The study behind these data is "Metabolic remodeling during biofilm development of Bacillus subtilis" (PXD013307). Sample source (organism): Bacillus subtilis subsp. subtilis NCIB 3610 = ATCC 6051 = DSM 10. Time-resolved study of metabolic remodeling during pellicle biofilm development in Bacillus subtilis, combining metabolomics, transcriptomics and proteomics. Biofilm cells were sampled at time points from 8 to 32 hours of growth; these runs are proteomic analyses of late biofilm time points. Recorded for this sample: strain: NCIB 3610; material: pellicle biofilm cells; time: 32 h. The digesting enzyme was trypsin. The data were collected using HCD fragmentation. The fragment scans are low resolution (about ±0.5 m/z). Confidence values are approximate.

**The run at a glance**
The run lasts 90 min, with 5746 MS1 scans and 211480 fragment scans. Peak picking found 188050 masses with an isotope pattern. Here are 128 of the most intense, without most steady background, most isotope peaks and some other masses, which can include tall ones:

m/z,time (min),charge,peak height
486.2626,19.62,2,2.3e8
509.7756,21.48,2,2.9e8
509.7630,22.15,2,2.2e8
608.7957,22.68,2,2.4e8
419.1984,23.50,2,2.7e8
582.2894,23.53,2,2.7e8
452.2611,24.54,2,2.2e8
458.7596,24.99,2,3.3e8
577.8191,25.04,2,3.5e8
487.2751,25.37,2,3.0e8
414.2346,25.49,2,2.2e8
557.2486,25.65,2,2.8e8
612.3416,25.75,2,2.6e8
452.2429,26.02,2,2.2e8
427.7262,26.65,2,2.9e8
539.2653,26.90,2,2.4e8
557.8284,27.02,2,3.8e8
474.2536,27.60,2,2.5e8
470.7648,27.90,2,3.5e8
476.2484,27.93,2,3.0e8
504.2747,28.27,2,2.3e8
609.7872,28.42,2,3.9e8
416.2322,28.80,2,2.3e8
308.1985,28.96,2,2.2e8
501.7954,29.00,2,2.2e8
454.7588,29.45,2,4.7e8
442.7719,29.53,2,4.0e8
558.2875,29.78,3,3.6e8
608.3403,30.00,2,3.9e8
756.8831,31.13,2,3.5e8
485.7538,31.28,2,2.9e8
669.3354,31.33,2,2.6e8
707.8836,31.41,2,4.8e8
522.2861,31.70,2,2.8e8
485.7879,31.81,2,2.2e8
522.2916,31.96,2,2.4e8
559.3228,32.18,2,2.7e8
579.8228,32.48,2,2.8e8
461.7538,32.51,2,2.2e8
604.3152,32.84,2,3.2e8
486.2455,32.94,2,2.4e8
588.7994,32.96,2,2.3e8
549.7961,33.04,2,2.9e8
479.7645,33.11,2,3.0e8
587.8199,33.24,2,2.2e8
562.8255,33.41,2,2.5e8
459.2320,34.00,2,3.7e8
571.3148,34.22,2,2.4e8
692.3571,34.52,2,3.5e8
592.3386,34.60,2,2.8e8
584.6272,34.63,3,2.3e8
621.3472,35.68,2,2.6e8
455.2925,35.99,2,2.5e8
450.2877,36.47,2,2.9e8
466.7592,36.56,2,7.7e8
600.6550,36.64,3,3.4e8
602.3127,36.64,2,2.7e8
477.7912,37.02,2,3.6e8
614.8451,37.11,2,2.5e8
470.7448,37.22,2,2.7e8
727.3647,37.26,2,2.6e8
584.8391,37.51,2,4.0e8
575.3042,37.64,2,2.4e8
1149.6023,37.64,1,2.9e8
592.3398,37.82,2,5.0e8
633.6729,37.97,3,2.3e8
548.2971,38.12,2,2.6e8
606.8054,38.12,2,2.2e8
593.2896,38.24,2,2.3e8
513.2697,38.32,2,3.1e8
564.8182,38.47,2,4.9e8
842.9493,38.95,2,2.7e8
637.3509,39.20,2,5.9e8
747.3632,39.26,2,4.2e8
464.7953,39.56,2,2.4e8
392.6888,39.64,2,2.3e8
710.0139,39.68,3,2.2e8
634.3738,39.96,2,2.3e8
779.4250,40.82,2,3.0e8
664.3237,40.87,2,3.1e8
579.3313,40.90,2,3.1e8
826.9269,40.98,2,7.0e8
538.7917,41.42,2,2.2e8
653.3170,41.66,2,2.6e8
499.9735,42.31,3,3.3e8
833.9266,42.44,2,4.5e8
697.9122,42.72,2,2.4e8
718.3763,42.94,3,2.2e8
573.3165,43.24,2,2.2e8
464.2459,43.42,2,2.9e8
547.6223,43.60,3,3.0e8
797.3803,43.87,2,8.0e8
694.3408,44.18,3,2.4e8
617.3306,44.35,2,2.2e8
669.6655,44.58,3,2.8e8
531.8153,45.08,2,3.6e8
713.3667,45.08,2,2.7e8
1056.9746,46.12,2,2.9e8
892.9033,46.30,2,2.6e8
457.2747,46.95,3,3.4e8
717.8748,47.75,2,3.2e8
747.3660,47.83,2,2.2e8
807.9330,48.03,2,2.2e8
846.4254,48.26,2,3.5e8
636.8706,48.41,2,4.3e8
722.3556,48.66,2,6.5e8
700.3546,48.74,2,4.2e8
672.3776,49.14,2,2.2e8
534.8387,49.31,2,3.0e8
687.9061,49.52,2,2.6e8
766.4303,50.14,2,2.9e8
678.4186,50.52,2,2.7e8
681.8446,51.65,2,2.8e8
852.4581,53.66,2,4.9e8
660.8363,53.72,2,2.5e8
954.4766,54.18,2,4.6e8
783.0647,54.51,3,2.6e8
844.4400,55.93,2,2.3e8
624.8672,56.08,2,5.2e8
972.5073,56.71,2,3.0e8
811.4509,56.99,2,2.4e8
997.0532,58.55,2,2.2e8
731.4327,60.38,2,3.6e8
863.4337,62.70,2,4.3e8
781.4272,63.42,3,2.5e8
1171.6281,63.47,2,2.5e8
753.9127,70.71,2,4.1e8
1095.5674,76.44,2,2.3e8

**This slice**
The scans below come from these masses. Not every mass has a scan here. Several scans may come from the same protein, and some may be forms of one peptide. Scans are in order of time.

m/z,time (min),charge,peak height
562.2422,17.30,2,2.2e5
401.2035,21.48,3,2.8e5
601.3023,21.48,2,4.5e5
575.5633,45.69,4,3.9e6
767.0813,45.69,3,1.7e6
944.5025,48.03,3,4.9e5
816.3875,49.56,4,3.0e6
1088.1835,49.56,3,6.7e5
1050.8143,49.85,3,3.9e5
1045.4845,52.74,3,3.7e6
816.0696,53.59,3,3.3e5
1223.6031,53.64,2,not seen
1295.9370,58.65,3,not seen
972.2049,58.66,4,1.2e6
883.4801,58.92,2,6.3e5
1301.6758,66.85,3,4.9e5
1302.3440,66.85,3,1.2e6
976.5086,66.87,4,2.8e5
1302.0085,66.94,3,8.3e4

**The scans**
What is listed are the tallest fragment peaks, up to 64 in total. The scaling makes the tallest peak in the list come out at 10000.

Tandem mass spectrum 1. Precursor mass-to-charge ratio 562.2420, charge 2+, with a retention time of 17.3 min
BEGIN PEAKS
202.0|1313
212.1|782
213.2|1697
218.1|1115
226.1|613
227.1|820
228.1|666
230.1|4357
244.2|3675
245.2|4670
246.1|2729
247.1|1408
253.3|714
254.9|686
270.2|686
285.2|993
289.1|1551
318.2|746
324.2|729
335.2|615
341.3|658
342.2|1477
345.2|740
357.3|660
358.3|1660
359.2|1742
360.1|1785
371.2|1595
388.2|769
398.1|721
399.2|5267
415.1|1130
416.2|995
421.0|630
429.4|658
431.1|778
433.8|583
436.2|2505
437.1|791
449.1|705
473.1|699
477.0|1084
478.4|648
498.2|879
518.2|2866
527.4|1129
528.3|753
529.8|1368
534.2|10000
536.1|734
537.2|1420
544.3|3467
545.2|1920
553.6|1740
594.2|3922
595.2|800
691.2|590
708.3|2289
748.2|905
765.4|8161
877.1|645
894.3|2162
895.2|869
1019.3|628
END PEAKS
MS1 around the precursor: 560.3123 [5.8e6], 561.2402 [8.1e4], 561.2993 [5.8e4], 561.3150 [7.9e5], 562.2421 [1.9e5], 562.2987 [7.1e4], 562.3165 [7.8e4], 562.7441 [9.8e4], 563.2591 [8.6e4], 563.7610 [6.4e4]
Putative IDs:
1) DNEGNGTFNR (prob. 99%)
Protein: Aryl-phospho-beta-D-glucosidase BglH (bglH, P40740)
Annotation:
289.1  y2
436.2  y3
537.2  y4
594.2  y5
708.3  y6
765.4  y7
894.3  y8
230.1  b2
359.2  b3
212.1  b2-H2O
213.2  b2-NH3
342.2  b3-NH3
398.1  b4-H2O
399.2  b4-NH3
202.0  a2
388.2  a4
437.1  y3 isotope
595.2  y5 isotope
895.2  y8 isotope

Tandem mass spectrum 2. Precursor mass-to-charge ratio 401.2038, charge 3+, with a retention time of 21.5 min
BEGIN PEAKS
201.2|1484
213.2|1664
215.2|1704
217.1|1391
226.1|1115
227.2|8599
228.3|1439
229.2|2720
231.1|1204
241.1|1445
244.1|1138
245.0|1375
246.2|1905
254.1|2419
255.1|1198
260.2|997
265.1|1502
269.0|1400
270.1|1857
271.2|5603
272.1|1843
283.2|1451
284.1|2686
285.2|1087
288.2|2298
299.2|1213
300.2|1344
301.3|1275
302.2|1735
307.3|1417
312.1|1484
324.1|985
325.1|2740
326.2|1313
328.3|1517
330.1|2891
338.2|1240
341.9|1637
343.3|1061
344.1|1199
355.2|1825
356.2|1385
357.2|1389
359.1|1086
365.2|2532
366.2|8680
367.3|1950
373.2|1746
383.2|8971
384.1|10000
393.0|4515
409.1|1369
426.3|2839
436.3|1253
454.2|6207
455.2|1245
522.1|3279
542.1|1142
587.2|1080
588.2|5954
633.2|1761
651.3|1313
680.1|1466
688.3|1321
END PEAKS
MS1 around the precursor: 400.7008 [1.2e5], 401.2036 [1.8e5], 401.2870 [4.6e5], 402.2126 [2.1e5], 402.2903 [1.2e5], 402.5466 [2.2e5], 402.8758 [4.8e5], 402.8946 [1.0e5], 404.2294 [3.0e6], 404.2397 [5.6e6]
Putative IDs:
1) RPAEPEEFAR (prob. 99%)
Protein: Formamidopyrimidine-DNA glycosylase (mutM, O34403)
Annotation:
246.2  y2
393.0  y3
522.1  y4
651.3  y5
254.1  b2
325.1  b3
454.2  b4
226.1  a2
455.2  b4 isotope

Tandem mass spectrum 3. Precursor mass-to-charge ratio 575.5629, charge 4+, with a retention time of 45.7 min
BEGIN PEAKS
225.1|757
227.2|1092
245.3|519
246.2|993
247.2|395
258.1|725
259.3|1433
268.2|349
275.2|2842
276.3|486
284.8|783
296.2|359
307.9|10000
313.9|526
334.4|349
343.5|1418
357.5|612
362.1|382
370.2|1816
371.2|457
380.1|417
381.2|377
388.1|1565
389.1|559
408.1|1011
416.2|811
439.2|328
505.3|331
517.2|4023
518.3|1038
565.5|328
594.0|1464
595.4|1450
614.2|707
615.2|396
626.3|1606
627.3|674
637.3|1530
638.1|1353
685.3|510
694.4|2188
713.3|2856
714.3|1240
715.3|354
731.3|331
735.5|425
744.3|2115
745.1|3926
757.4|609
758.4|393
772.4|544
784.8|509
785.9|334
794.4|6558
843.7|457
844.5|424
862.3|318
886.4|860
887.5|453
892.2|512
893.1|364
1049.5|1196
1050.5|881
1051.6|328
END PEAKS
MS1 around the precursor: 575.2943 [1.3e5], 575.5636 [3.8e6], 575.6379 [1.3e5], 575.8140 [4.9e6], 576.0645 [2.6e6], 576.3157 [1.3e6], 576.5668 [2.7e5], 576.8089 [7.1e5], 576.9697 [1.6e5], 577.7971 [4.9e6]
Putative IDs:
1) HHIEPVVTISHYEMPLGLVK (prob. 99%)
Protein: Aryl-phospho-beta-D-glucosidase BglH (bglH, P40740)
Annotation:
246.2  y2
416.2  y4
757.4  y7
886.4  y8
1049.5  y9
594.0  y10^2
637.3  y11^2
744.3  y13^2
843.7  y15^2
892.2  y16^2
275.2  b2
388.1  b3
517.2  b4
259.3  b4^2
614.2  b5
307.9  b5^2
713.3  b6
370.2  b3-H2O
626.3  y6 or b11^2
794.4  y14^2 or b7-H2O
371.2  b3-H2O isotope
389.1  b3 isotope
518.3  b4 isotope
714.3  b6 isotope
887.5  y8 isotope
1050.5  y9 isotope

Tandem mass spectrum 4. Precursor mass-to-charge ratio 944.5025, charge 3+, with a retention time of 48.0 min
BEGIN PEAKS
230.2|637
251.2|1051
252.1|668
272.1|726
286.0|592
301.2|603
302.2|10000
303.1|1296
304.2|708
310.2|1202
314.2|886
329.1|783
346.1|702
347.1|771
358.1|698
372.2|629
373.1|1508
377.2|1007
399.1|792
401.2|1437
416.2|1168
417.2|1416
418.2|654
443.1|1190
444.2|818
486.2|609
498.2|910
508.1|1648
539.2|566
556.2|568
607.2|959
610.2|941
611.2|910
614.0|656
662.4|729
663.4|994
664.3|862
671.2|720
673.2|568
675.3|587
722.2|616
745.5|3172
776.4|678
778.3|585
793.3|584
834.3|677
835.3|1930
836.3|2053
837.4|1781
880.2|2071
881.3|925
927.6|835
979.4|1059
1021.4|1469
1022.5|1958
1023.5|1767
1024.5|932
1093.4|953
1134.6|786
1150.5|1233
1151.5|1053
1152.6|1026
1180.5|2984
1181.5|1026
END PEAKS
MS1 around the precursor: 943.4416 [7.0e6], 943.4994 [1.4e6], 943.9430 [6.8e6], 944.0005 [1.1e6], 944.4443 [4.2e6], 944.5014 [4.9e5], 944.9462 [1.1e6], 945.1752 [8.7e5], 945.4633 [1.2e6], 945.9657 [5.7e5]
Putative IDs: unknown

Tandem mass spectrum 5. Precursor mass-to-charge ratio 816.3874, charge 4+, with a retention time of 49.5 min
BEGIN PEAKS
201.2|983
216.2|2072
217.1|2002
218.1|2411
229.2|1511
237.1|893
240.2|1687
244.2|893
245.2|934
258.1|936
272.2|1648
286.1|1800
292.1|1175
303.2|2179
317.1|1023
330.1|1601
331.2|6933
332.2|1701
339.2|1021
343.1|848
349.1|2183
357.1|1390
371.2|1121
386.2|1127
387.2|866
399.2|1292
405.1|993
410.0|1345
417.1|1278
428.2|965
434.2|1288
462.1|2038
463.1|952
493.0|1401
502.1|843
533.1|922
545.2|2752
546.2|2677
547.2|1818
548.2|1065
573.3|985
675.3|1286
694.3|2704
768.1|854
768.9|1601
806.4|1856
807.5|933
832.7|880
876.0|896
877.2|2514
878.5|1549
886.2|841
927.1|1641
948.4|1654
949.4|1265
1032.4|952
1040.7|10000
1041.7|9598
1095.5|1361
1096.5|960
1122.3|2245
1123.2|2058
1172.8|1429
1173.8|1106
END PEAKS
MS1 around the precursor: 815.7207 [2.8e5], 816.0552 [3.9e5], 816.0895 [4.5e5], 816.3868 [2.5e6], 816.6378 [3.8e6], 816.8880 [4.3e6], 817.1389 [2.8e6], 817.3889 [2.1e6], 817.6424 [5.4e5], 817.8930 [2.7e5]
Putative IDs:
1) IGC[Carbamidomethyl]MIAATTTYPMTSKPEDVFAAMENERK (prob. 99%)
Protein: Aryl-phospho-beta-D-glucosidase BglH (bglH, P40740)
Annotation:
303.2  y2
546.2  y4
675.3  y5
806.4  y6
877.2  y7
948.4  y8
1095.5  y9
876.0  y15^2
1040.7  y18^2
1172.8  y20^2
331.2  b3
462.1  b4
286.1  y2-NH3
807.5  y6 isotope
949.4  y8 isotope
1096.5  y9 isotope

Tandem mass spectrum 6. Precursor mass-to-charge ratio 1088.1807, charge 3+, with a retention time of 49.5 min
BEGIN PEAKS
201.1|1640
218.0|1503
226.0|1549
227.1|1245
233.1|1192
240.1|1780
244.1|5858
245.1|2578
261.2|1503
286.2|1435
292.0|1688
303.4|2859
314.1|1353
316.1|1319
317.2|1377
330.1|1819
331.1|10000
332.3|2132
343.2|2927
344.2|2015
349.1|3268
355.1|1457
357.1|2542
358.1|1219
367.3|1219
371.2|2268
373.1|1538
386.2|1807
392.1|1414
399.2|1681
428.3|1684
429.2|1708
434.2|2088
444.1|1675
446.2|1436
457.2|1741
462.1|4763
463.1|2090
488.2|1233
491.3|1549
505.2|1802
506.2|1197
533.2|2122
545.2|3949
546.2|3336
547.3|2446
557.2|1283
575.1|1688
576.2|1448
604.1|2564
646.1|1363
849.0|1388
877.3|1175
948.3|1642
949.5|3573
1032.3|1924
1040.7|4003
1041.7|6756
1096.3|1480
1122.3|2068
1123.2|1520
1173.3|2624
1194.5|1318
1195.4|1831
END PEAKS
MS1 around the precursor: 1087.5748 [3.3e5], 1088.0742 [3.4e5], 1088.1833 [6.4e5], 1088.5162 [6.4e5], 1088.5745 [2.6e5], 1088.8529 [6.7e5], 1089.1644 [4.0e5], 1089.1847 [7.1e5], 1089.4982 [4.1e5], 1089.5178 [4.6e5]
The same neutral mass as scan 5, in a different charge state and at about the same time. Shared peaks include that scan's b3, b4, y7, y8 and y18^2.
Putative IDs:
1) IGC[Carbamidomethyl]MIAATTTYPMTSKPEDVFAAMENERK (prob. 90%)
Protein: Aryl-phospho-beta-D-glucosidase BglH (bglH, P40740)
Annotation:
877.3  y7
948.3  y8
1194.5  y10
1040.7  y18^2
1122.3  y19^2
331.1  b3
462.1  b4
575.1  b5
646.1  b6
286.2  y2-NH3
444.1  b4-H2O
557.2  b5-H2O

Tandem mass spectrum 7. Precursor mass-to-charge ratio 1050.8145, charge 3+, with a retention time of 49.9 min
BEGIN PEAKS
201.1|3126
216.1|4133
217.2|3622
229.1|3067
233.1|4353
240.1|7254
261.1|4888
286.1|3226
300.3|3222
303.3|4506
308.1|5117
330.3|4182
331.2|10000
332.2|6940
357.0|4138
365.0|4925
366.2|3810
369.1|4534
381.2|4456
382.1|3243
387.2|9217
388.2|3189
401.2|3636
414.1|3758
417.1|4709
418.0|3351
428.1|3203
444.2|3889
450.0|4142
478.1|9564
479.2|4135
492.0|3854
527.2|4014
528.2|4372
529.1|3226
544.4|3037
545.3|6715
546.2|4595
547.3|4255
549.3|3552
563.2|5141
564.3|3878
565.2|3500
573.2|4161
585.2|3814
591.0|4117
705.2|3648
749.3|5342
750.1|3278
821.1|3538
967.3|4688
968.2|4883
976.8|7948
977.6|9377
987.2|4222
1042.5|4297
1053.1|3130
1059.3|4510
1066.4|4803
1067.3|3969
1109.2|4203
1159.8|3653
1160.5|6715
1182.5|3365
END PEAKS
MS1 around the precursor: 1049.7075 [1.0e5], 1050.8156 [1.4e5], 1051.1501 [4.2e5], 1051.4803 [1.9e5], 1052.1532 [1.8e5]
Putative IDs:
1) IGC[Carbamidomethyl]M[Oxidation]IAATTTYPMTSKPEDVFAAMENER (prob. 90%)
Protein: Aryl-phospho-beta-D-glucosidase BglH (bglH, P40740)
Annotation:
749.3  y6
967.3  y8
1066.4  y9
331.2  b3
478.1  b4
479.2  b4 isotope
1067.3  y9 isotope

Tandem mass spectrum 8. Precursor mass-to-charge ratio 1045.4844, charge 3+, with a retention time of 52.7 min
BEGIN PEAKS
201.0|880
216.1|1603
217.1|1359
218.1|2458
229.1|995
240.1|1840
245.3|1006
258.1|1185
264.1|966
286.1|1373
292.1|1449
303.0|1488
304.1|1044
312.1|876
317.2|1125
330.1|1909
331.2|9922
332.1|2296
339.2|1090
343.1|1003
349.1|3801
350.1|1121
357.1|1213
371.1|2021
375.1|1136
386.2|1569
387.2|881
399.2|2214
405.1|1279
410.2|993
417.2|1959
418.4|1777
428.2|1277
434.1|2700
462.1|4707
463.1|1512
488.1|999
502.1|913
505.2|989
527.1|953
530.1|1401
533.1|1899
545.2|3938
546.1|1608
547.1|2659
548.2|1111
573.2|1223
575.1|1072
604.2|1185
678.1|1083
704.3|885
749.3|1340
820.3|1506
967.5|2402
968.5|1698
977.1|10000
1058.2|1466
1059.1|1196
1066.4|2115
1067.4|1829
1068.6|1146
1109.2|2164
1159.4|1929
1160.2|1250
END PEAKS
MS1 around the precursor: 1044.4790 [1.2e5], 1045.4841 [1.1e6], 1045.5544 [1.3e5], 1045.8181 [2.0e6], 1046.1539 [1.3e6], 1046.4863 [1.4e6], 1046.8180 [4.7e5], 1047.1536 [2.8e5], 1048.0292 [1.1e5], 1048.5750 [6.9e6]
Relative to scan 7, the neutral mass is about 15.99 Da lighter. The peaks in common include scan 7's b3, y6, y8 and y9. Shifted by that mass: scan 7's b4 to 462.1.
Putative IDs:
1) IGC[Carbamidomethyl]MIAATTTYPMTSKPEDVFAAMENER (prob. 99%)
Protein: Aryl-phospho-beta-D-glucosidase BglH (bglH, P40740)
Annotation:
547.1  y4
678.1  y5
749.3  y6
820.3  y7
967.5  y8
1066.4  y9
1058.2  y18^2
331.2  b3
462.1  b4
575.1  b5
286.1  y2-H2O
303.0  a3
463.1  b4 isotope
548.2  y4 isotope
968.5  y8 isotope

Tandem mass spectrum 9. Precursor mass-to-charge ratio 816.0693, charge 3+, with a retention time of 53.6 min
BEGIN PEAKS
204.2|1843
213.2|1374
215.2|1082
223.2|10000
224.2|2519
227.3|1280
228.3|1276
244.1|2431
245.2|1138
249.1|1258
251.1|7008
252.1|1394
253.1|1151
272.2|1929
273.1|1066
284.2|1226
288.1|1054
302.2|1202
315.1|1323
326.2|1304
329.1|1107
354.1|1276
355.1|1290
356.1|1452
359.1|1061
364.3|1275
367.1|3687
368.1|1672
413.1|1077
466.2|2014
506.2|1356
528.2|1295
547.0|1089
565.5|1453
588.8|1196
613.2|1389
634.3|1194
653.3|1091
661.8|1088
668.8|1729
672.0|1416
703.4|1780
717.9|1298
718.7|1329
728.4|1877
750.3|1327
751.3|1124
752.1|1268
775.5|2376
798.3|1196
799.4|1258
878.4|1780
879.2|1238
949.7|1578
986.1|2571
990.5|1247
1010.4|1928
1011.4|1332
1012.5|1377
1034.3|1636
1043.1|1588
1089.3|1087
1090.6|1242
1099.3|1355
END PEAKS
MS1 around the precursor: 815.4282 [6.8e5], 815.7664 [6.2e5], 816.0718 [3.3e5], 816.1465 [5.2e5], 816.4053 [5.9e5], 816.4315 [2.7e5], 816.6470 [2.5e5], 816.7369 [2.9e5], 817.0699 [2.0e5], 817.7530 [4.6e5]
Putative IDs:
1) SYINSQGEIGMFQLQHFVYGK (prob. 99%)
Protein: Formamidopyrimidine-DNA glycosylase (mutM, O34403)
Annotation:
204.2  y2
367.1  y3
466.2  y4
613.2  y5
878.4  y7
251.1  b2
364.3  b3
223.2  a2
750.3  y6 or b7
879.2  y7 isotope

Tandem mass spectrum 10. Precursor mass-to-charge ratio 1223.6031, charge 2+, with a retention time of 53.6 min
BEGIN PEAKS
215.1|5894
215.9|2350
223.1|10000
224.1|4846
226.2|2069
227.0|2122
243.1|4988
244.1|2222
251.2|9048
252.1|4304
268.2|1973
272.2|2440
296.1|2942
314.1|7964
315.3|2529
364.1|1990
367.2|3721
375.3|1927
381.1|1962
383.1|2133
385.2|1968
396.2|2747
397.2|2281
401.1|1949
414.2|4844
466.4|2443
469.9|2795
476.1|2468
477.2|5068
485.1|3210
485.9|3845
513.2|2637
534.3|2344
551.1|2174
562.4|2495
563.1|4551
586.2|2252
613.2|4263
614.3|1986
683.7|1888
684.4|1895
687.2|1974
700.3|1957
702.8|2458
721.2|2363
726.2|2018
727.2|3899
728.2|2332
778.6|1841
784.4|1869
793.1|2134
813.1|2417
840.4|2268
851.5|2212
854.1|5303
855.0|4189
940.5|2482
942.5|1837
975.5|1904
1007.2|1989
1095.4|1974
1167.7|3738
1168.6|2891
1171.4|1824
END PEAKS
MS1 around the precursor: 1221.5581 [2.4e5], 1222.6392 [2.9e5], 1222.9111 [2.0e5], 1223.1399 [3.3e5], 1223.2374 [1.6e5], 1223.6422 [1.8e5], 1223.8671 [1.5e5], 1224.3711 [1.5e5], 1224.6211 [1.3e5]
Same neutral mass as scan 9, in a different charge state and at about the same time. Shared peaks include that scan's b2, b3, y3, y4 and y5.
Putative IDs:
1) SYINSQGEIGMFQLQHFVYGK (prob. 90%)
Protein: Formamidopyrimidine-DNA glycosylase (mutM, O34403)
Annotation:
367.2  y3
466.4  y4
613.2  y5
784.4  y13^2
251.2  b2
364.1  b3
975.5  b9-NH3
223.1  a2
851.5  a8
614.3  y5 isotope

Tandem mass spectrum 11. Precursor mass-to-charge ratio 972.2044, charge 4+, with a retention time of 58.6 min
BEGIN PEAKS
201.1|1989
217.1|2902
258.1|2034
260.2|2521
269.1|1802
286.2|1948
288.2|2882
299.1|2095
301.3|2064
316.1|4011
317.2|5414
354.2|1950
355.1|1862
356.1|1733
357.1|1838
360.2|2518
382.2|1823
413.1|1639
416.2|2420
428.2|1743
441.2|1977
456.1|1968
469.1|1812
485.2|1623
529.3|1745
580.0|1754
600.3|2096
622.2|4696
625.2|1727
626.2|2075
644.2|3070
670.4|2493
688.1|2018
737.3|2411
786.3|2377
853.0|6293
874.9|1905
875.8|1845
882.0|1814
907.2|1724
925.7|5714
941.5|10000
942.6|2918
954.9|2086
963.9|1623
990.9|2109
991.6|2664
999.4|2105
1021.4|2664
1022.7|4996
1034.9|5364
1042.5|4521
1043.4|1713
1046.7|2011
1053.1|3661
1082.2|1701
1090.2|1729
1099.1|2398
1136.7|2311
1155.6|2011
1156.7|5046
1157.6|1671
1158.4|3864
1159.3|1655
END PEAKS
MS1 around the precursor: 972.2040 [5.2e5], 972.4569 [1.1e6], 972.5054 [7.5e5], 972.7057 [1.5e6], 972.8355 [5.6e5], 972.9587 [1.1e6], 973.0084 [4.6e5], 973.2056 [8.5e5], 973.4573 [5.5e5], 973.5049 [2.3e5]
Putative IDs:
1) GLSTADVSPNGIMSPFDESMTSLNLYHNGIDFYHR (prob. 99%)
Protein: Aryl-phospho-beta-D-glucosidase BglH (bglH, P40740)
Annotation:
622.2  y4
737.3  y5
907.2  y7
1021.4  y8
1158.4  y9
874.9  y14^2
990.9  y16^2
1034.9  y17^2
1099.1  y18^2
1156.7  y19^2
853.0  y21^3
882.0  y22^3
258.1  b3
644.2  b7
999.4  b11
626.2  b7-H2O
925.7  y23^3 or y15^2
1159.3  y9 isotope

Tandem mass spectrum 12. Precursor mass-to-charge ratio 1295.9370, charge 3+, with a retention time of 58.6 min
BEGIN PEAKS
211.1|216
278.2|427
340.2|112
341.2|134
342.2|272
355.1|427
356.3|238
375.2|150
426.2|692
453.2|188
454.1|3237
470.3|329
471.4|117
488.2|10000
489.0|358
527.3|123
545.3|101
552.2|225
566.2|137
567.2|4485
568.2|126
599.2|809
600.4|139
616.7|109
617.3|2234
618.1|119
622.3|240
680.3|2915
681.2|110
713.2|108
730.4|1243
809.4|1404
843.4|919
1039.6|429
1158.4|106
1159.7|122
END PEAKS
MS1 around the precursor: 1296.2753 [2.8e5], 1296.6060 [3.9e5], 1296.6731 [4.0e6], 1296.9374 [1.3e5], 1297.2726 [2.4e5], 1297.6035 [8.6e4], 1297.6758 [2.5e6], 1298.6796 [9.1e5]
Putative IDs:
1) GLSTADVSPNGIMSPFDESMTSLNLYHNGIDFYHR (prob. 60%)
2) something else (prob. 40%)
Protein: Aryl-phospho-beta-D-glucosidase BglH (bglH, P40740), if the peptide is right
Annotation:
622.3  y4
426.2  y6^2
454.1  y7^2

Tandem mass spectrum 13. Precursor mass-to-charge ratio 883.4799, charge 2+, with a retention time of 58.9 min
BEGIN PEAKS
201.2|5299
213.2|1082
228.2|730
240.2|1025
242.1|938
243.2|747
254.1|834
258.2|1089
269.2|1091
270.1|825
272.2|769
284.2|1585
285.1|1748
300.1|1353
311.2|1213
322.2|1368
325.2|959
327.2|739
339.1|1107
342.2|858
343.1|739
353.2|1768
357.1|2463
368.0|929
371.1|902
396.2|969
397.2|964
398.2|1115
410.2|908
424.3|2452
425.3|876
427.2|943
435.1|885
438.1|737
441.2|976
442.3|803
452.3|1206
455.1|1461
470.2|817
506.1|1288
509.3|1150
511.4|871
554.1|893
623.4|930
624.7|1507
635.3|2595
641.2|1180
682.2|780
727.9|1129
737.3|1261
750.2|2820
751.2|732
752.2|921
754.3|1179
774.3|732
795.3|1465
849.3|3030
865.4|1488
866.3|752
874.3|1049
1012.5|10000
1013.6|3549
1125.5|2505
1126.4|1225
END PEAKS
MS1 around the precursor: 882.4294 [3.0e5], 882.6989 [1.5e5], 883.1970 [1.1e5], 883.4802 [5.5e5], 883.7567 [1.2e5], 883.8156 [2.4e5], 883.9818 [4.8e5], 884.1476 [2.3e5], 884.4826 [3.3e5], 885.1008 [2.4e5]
Putative IDs:
1) TVVGLGNIYVDEALFR (prob. 99%)
Protein: Formamidopyrimidine-DNA glycosylase (mutM, O34403)
Annotation:
322.2  y2
435.1  y3
506.1  y4
635.3  y5
750.2  y6
849.3  y7
1012.5  y8
1125.5  y9
201.2  b2
300.1  b3
357.1  b4
470.2  b5
641.2  b7
754.3  b8
774.3  y14-H2O^2
339.1  b4-H2O
452.3  b5-H2O
509.3  b6-H2O
623.4  b7-H2O
737.3  b8-NH3
272.2  a3
874.3  prec-H2O^2
751.2  y6 isotope
1013.6  y8 isotope
1126.4  y9 isotope

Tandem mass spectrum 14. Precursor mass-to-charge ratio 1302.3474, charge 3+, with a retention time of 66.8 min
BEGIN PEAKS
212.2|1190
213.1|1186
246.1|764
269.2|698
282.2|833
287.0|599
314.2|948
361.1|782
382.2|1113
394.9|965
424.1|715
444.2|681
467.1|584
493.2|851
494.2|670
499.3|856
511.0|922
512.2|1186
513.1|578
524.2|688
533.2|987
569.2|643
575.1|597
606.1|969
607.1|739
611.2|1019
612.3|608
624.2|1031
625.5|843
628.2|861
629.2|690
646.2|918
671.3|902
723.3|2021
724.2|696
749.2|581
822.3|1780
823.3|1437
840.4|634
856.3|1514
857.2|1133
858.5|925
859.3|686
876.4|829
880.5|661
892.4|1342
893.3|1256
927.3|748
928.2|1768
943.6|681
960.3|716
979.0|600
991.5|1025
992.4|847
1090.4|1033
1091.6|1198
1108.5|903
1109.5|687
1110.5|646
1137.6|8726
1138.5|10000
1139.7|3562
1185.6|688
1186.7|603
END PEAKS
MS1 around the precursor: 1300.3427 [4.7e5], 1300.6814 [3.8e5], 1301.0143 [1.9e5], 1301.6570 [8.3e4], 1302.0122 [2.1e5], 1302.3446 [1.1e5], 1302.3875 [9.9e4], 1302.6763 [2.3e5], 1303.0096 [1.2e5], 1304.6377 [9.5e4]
Putative IDs:
1) TTTNDITETNEIPNPDSLVVGQTIVIPIAGQFYDVK at M+2 (prob. 85%)
2) something else (prob. 15%)
Protein: Cortical fragment-lytic enzyme (sleL, P37531)
Annotation:
246.1  y2
361.1  y3
524.2  y4
671.3  y5
856.3  y7
927.3  y8
1137.6  y10
569.2  y10^2
533.2  b5
646.2  b6
876.4  b8
1091.6  b10
979.0  b18^2
628.2  b6-H2O
858.5  b8-H2O
960.3  b9-NH3

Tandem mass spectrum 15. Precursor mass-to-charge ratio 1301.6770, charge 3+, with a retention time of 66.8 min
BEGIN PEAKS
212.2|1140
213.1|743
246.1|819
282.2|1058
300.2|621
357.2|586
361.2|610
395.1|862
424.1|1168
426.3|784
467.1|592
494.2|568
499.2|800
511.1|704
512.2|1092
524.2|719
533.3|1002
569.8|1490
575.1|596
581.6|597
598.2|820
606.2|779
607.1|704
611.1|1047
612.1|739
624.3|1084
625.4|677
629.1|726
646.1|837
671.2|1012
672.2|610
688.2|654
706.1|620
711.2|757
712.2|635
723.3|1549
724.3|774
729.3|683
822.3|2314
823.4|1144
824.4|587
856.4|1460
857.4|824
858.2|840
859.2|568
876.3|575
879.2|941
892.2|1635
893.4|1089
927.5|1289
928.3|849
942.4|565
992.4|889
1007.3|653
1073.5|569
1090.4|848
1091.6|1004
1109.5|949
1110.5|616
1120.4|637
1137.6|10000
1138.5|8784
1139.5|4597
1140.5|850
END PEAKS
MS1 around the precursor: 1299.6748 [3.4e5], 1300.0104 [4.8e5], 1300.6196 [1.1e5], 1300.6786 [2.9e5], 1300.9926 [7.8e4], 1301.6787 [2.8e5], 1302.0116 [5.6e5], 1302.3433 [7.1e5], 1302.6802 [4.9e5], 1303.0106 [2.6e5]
Putative IDs:
1) TTTNDITETNEIPNPDSLVVGQTIVIPIAGQFYDVK (prob. 90%)
Protein: Cortical fragment-lytic enzyme (sleL, P37531)
Annotation:
246.1  y2
361.2  y3
524.2  y4
671.2  y5
856.4  y7
927.5  y8
1137.6  y10
533.3  b5
876.3  b8
1091.6  b10
729.3  b7-H2O
1073.5  b10-H2O
857.4  y7 isotope
928.3  y8 isotope
1138.5  y10 isotope

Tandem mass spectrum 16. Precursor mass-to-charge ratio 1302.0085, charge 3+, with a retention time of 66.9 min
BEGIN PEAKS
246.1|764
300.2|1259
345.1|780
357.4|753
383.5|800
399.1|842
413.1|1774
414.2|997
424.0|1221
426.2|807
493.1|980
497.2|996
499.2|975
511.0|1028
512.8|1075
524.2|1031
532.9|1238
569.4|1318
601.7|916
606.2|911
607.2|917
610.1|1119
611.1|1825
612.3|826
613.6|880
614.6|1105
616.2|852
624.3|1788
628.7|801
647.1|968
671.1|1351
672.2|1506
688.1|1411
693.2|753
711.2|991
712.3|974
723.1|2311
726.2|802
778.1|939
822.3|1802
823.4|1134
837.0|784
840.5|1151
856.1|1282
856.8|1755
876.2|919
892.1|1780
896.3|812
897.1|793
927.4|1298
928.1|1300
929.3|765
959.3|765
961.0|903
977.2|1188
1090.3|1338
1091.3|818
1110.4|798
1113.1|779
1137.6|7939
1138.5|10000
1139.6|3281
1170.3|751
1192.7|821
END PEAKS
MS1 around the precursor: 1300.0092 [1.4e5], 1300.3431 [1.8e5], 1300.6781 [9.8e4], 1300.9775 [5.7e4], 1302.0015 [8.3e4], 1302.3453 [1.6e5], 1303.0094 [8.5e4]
Putative IDs:
1) TTTNDITETNEIPNPDSLVVGQTIVIPIAGQFYDVK at M+1 (prob. 85%)
2) something else (prob. 15%)
Protein: Cortical fragment-lytic enzyme (sleL, P37531)
Annotation:
246.1  y2
524.2  y4
671.1  y5
856.1  y7
927.4  y8
1137.6  y10
569.4  y10^2
532.9  b5
876.2  b8
977.2  b9
1170.3  b22^2
959.3  b9-H2O

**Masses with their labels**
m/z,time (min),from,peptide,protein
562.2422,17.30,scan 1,DNEGNGTFNR,bglH
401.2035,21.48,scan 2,RPAEPEEFAR,mutM
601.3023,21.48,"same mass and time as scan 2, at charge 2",RPAEPEEFAR,mutM
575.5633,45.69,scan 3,HHIEPVVTISHYEMPLGLVK,bglH
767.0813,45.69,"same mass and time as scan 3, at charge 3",HHIEPVVTISHYEMPLGLVK,bglH
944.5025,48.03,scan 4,not assigned,-
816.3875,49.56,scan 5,IGC[Carbamidomethyl]MIAATTTYPMTSKPEDVFAAMENERK,bglH
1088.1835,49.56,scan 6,IGC[Carbamidomethyl]MIAATTTYPMTSKPEDVFAAMENERK,bglH
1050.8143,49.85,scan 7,IGC[Carbamidomethyl]M[Oxidation]IAATTTYPMTSKPEDVFAAMENER,bglH
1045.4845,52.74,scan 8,IGC[Carbamidomethyl]MIAATTTYPMTSKPEDVFAAMENER,bglH
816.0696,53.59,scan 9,SYINSQGEIGMFQLQHFVYGK,mutM
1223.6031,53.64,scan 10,SYINSQGEIGMFQLQHFVYGK,mutM
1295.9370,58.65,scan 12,GLSTADVSPNGIMSPFDESMTSLNLYHNGIDFYHR (uncertain),"bglH, if the peptide is right"
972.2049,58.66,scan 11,GLSTADVSPNGIMSPFDESMTSLNLYHNGIDFYHR,bglH
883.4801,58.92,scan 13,TVVGLGNIYVDEALFR,mutM
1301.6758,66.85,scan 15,TTTNDITETNEIPNPDSLVVGQTIVIPIAGQFYDVK,sleL
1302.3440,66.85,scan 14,TTTNDITETNEIPNPDSLVVGQTIVIPIAGQFYDVK at M+2,sleL
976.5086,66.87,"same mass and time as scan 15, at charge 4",TTTNDITETNEIPNPDSLVVGQTIVIPIAGQFYDVK,sleL
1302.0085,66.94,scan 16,TTTNDITETNEIPNPDSLVVGQTIVIPIAGQFYDVK at M+1,sleL

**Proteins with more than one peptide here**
- Scans 1, 3, 5, 6, 7, 8 and 11: 5 peptides of Aryl-phospho-beta-D-glucosidase BglH (bglH, P40740). These scans cover residues 33-67, 119-138, 228-256 and 440-449 of its 469 residues. Scan 12 may belong here too.
- Scans 2, 9, 10 and 13: 3 peptides of Formamidopyrimidine-DNA glycosylase (mutM, O34403). These scans cover residues 36-45, 168-183 and 224-244 of its 276 residues.